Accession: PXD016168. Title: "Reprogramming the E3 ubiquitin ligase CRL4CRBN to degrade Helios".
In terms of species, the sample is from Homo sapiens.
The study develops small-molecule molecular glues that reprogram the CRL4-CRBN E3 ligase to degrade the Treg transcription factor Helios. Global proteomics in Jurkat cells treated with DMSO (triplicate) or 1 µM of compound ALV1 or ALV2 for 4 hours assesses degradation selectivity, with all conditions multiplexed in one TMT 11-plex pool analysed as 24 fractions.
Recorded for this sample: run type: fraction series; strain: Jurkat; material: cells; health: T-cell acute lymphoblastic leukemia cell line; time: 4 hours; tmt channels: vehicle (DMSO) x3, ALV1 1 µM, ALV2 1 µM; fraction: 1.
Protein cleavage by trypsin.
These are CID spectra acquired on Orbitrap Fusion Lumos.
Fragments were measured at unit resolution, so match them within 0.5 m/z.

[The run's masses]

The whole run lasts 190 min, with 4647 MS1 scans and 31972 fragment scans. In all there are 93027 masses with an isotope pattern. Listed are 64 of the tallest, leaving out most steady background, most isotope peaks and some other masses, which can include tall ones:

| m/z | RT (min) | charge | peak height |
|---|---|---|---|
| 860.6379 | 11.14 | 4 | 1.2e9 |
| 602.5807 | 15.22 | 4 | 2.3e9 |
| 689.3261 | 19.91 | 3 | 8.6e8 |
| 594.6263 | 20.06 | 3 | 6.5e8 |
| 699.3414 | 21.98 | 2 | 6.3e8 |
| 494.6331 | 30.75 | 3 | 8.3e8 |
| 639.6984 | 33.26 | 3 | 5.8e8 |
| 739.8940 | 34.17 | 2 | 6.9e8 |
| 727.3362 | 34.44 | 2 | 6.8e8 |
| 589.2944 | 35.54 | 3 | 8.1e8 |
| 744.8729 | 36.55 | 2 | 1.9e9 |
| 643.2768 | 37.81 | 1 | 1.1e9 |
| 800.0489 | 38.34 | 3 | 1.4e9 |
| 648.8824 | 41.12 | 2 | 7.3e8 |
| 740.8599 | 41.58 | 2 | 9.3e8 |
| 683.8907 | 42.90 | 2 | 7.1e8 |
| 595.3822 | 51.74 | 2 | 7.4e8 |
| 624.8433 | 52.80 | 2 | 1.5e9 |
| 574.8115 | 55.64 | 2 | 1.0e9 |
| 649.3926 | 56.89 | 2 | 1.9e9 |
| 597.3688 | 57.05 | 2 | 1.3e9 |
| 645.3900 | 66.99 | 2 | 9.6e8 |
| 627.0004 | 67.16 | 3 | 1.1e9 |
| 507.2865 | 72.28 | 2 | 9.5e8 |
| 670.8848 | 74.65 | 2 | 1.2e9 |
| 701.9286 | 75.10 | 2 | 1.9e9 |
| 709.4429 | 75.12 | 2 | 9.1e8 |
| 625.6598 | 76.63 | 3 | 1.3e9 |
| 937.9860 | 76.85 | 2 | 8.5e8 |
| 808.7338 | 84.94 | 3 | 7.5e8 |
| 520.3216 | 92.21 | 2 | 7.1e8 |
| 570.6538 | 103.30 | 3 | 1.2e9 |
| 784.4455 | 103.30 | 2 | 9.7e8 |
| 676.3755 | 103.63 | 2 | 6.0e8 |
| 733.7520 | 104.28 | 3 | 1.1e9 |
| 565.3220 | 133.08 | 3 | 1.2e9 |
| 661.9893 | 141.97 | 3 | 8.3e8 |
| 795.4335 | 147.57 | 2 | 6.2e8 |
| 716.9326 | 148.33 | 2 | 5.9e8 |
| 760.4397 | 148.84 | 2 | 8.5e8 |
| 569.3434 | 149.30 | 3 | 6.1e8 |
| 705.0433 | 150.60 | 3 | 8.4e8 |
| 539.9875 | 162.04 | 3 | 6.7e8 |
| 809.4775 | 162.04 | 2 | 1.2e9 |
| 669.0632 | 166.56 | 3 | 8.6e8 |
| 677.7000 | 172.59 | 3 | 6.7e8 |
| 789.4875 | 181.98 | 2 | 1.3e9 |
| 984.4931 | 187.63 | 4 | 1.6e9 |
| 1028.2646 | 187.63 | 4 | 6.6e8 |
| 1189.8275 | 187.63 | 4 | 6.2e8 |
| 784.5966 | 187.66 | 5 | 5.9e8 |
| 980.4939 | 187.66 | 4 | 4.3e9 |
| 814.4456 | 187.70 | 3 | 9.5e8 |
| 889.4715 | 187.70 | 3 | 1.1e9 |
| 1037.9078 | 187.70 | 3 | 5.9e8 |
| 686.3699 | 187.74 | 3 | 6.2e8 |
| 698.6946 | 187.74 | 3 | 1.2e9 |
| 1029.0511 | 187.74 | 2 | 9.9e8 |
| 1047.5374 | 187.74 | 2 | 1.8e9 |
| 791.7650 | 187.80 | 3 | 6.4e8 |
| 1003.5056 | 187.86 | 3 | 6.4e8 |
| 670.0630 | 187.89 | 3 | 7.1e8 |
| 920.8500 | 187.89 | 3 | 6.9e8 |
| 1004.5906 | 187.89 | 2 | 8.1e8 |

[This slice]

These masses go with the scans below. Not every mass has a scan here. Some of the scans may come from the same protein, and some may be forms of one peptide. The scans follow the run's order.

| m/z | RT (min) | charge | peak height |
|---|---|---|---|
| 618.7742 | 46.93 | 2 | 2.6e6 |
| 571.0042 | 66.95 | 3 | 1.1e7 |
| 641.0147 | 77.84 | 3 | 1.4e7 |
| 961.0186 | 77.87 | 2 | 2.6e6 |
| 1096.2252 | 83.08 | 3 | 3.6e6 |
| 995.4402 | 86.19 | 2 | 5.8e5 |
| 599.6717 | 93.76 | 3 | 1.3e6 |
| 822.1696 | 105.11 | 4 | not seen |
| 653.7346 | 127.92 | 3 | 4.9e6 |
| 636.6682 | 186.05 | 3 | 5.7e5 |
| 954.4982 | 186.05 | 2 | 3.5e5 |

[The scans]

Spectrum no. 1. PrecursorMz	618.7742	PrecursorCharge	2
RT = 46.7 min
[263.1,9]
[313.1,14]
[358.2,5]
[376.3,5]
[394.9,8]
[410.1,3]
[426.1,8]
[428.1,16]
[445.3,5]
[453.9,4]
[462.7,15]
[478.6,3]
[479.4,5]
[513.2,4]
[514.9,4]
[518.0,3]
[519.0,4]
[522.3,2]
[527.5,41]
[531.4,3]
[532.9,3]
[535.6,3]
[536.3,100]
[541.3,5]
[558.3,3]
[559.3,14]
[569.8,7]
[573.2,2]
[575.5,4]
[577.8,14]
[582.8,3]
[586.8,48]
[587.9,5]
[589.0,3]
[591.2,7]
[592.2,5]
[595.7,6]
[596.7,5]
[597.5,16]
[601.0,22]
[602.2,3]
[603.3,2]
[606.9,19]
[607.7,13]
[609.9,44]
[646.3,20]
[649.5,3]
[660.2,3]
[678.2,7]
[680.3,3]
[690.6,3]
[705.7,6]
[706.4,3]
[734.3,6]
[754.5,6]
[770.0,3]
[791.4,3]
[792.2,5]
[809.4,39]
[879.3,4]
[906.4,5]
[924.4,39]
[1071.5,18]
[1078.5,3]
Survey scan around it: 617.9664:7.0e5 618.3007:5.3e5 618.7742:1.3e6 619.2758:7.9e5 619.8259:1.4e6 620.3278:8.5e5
Possible peptides: {"(tmt)-QSNSYDM(ox)F": 0.99}
Fragment assignments:
313.1 → y2
428.1 → y3
591.2 → y4
678.2 → y5
792.2 → y6
879.3 → y7
358.2 → b1
445.3 → b2
559.3 → b3
646.3 → b4
809.4 → b5
924.4 → b6
1071.5 → b7
410.1 → y3-H2O
573.2 → y4-H2O
660.2 → y5-H2O
541.3 → b3-H2O
791.4 → b5-H2O
906.4 → b6-H2O
531.4 → a3
609.9 → parent-H2O 2+

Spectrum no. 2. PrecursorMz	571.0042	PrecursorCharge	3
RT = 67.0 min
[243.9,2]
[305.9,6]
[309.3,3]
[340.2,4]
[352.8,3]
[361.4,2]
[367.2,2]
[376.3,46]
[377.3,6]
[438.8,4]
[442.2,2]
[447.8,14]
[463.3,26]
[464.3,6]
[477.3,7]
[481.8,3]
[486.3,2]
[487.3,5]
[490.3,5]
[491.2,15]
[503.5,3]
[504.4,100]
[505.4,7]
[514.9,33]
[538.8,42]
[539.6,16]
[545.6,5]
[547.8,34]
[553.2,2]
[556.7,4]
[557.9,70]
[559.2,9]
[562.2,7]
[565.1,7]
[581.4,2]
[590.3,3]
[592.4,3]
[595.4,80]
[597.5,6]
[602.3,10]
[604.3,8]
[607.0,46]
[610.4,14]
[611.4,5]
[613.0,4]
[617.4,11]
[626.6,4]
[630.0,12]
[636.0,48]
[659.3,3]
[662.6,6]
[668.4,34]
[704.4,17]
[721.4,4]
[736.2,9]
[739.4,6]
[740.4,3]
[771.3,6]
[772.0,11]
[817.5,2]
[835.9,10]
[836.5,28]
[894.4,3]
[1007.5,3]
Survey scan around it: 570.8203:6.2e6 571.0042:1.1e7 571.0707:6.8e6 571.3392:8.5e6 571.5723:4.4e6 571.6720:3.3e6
Possible peptides: {"(tmt)-HPTPTMLSIQK(tmt)": 0.99}
Fragment assignments:
376.3 → y1
504.4 → y2
617.4 → y3
704.4 → y4
817.5 → y5
367.2 → b1
662.6 → b4
894.4 → b6
447.8 → b6 2+
1007.5 → b7
547.8 → b8 2+
604.3 → b9 2+
668.4 → b10 2+
486.3 → y2-H2O
487.3 → y2-NH3
538.8 → b8-H2O 2+
595.4 → b9-H2O 2+
377.3 → y1 isotope
505.4 → y2 isotope

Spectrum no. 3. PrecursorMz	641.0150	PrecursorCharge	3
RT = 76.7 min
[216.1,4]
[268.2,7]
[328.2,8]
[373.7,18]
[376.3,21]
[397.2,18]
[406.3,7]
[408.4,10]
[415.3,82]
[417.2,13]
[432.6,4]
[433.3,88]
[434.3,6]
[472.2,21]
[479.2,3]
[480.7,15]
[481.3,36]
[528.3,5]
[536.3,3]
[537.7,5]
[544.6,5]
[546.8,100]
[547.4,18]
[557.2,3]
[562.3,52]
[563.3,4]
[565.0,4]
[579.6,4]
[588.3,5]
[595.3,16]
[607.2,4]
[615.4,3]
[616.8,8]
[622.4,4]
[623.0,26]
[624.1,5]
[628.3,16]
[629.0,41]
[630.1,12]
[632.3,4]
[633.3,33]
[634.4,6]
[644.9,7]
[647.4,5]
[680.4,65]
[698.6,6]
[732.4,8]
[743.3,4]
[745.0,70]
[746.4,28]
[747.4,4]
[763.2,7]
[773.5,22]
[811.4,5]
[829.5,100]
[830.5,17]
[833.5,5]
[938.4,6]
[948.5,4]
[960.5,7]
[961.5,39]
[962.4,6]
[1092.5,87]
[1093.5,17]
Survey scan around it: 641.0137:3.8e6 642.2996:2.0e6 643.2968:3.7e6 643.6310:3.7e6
Possible peptides: {"(tmt)-GVTC(cam)VSQMPVAEGK(tmt)": 0.99}
Fragment assignments:
376.3 → y1
433.3 → y2
562.3 → y3
633.3 → y4
732.4 → y5
829.5 → y6
960.5 → y7
480.7 → y7 2+
588.3 → y9 2+
647.4 → b4
746.4 → b5
373.7 → b5 2+
833.5 → b6
417.2 → b6 2+
961.5 → b7
1092.5 → b8
546.8 → b8 2+
595.3 → b9 2+
644.9 → b10 2+
680.4 → b11 2+
745.0 → b12 2+
773.5 → b13 2+
615.4 → y4-H2O
811.4 → y6-H2O
415.3 → y6 2+ or y2-H2O
434.3 → y2 isotope
563.3 → y3 isotope
634.4 → y4 isotope
747.4 → b5 isotope
830.5 → y6 isotope
962.4 → b7 isotope
1093.5 → b8 isotope

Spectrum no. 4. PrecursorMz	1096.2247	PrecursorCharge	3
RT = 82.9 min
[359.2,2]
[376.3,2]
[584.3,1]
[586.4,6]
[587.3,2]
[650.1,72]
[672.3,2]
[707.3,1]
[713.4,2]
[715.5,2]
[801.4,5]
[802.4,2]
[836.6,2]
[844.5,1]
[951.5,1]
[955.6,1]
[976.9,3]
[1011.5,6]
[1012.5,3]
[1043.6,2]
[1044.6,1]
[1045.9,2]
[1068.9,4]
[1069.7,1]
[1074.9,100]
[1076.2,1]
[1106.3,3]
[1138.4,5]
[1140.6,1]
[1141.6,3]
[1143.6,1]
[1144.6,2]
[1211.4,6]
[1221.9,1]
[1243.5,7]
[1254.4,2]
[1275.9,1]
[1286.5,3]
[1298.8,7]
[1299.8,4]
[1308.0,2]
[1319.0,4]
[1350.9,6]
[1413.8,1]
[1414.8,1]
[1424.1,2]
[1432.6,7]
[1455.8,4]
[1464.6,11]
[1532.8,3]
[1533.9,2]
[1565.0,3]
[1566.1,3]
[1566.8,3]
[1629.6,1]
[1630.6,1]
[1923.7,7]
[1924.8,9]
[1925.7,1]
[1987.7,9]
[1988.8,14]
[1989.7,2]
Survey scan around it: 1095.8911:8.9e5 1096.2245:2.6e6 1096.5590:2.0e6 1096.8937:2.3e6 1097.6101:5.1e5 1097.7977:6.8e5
Possible peptides: {"(tmt)-EPSEEPLPM(ox)ETEEEDPK(tmt)EEPIK(tmt) at M+1": 0.99}
Fragment assignments:
376.3 → y1
586.4 → y3
715.5 → y4
844.5 → y5
1298.8 → y7
650.1 → y7 2+
836.6 → y10 2+
1243.5 → y17 2+
1464.6 → y21 2+
359.2 → b1
672.3 → b4
801.4 → b5
1011.5 → b7
1987.7 → b15
1350.9 → b19 2+
587.3 → y3 isotope
802.4 → b5 isotope
1012.5 → b7 isotope
1299.8 → y7 isotope

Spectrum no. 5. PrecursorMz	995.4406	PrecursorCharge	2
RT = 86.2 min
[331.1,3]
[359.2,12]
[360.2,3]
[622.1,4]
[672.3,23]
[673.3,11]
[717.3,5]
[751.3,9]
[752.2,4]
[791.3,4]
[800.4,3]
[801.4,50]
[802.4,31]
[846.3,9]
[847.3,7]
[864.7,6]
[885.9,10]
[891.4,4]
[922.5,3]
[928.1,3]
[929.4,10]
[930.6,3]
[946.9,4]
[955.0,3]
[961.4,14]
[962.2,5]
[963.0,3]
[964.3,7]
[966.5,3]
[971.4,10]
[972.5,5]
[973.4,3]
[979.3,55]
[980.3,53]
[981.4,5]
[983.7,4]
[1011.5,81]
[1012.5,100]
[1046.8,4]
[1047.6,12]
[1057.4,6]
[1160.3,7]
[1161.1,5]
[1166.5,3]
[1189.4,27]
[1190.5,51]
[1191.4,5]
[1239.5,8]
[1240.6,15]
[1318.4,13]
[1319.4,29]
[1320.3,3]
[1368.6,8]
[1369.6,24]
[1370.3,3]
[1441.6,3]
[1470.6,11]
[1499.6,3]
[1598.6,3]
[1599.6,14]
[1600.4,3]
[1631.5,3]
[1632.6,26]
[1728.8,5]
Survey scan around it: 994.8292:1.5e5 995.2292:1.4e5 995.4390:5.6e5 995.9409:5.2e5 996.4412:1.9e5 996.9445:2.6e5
Possible peptides: {"(tmt)-EPSEEPLPMETEEED": 0.99}
Fragment assignments:
622.1 → y5
751.3 → y6
979.3 → y8
1189.4 → y10
1318.4 → y11
1631.5 → y14
359.2 → b1
672.3 → b4
801.4 → b5
1011.5 → b7
1239.5 → b9
1368.6 → b10
1598.6 → b12
961.4 → y8-H2O
331.1 → a1
1441.6 → a11
360.2 → b1 isotope
673.3 → b4 isotope
752.2 → y6 isotope
802.4 → b5 isotope

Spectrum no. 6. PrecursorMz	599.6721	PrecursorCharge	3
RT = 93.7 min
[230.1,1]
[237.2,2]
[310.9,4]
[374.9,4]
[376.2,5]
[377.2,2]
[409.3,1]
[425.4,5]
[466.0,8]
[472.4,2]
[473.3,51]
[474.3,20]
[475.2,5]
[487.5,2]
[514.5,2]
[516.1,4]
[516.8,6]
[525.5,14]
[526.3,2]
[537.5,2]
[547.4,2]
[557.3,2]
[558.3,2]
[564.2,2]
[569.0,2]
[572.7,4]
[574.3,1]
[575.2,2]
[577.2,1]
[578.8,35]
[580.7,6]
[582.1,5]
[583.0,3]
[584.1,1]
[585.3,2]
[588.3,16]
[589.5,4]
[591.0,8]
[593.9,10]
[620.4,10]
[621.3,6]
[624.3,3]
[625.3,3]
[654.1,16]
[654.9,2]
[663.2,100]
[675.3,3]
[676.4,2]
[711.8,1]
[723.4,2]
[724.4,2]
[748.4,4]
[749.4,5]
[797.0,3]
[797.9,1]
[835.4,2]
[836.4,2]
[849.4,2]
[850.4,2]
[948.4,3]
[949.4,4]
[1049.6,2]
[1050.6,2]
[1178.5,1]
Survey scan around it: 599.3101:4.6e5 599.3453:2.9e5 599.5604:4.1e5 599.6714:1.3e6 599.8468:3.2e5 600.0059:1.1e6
Possible peptides: {"(tmt)-NYIQSLTQM(ox)PK(tmt)": 0.99}
Fragment assignments:
376.2 → y1
473.3 → y2
849.4 → y5
425.4 → y5 2+
835.4 → b5
948.4 → b6
663.2 → b9 2+
654.1 → b9-H2O 2+
525.5 → y7 2+ or b7 2+
620.4 → y3 or b3
593.9 → parent-H2O 3+
474.3 → y2 isotope

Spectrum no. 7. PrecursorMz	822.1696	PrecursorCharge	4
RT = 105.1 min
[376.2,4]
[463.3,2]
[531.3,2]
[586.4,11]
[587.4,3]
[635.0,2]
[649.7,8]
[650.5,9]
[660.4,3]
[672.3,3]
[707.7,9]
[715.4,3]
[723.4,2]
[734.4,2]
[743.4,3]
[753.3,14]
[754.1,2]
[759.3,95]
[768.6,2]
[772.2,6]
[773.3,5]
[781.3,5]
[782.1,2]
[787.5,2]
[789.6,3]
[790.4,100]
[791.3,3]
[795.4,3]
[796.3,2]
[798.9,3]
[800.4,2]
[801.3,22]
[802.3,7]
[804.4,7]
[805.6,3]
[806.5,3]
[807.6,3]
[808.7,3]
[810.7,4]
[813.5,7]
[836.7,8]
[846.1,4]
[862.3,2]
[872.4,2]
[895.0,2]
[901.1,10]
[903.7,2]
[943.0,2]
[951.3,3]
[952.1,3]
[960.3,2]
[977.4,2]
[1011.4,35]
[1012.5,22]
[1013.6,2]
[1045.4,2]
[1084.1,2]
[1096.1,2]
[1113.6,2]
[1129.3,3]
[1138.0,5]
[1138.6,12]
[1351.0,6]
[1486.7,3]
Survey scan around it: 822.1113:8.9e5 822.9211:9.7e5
Relative to scan 5, this peptide measures about 1295.78 Da heavier. Shared peaks include scan 5's b4, b5 and b7.
Possible peptides: {"(tmt)-EPSEEPLPM(ox)ETEEEDPK(tmt)EEPIK(tmt)": 0.99}
Fragment assignments:
376.2 → y1
586.4 → y3
715.4 → y4
707.7 → y8 2+
836.7 → y10 2+
901.1 → y11 2+
1138.0 → y15 2+
759.3 → y15 3+
672.3 → b4
801.3 → b5
1011.4 → b7
743.4 → b11 2+
798.9 → b12-H2O 2+
753.3 → y15-H2O 3+ or y15-NH3 3+
587.4 → y3 isotope
802.3 → b5 isotope
1012.5 → b7 isotope

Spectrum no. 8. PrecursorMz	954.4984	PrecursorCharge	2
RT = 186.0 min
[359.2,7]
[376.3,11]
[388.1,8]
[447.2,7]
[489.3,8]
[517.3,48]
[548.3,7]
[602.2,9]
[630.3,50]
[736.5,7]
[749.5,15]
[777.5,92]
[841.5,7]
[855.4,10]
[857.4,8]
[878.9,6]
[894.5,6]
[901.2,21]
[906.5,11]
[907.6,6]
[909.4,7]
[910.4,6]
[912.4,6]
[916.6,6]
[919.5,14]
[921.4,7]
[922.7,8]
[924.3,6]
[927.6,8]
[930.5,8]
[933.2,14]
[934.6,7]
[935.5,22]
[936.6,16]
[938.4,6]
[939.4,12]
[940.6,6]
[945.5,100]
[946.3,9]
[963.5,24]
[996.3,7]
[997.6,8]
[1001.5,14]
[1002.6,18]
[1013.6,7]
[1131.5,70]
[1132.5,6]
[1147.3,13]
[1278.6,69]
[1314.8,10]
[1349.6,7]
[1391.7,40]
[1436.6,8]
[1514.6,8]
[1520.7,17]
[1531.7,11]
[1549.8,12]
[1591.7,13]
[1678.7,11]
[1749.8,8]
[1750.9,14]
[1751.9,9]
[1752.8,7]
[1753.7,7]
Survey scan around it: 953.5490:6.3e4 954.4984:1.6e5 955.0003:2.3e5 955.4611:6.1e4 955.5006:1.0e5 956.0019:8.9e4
Possible peptides: {"(tmt)-SAELFWPSMASLPSR": 0.99}
Fragment assignments:
359.2 → y3
1131.5 → y10
1278.6 → y11
1391.7 → y12
1520.7 → y13
1591.7 → y14
388.1 → b2
517.3 → b3
777.5 → b5
963.5 → b6
1349.6 → b10
1436.6 → b11
1549.8 → b12
1531.7 → b12-H2O
489.3 → a3
749.5 → a5
935.5 → a6
630.3 → y6 or b4
1132.5 → y10 isotope

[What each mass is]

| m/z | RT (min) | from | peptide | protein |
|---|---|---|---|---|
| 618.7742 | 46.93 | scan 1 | (tmt)-QSNSYDM(ox)F | DARS1 |
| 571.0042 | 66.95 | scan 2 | (tmt)-HPTPTMLSIQK(tmt) | TCERG1 |
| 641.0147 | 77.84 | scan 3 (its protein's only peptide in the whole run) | (tmt)-GVTC(cam)VSQMPVAEGK(tmt) | MED20 (rests on one peptide) |
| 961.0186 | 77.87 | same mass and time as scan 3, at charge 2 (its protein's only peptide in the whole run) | (tmt)-GVTC(cam)VSQMPVAEGK(tmt) | MED20 (rests on one peptide) |
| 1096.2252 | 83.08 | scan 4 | (tmt)-EPSEEPLPM(ox)ETEEEDPK(tmt)EEPIK(tmt) at M+1 | TCERG1 |
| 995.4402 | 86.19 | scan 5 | (tmt)-EPSEEPLPMETEEED | TCERG1 |
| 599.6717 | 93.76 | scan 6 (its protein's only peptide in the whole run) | (tmt)-NYIQSLTQM(ox)PK(tmt) | MAPK14 (rests on one peptide) |
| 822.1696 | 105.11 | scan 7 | (tmt)-EPSEEPLPM(ox)ETEEEDPK(tmt)EEPIK(tmt) | TCERG1 |
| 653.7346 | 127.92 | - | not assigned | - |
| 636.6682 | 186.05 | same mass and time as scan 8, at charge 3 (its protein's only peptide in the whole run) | (tmt)-SAELFWPSMASLPSR | AMOTL1 (rests on one peptide) |
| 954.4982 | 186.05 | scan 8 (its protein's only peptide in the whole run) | (tmt)-SAELFWPSMASLPSR | AMOTL1 (rests on one peptide) |

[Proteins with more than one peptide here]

- Scans 2, 4, 5 and 7: 3 peptides of Transcription elongation regulator 1 (TCERG1, O14776). These scans cover residues 479-500 and 589-599 of its 1098 residues.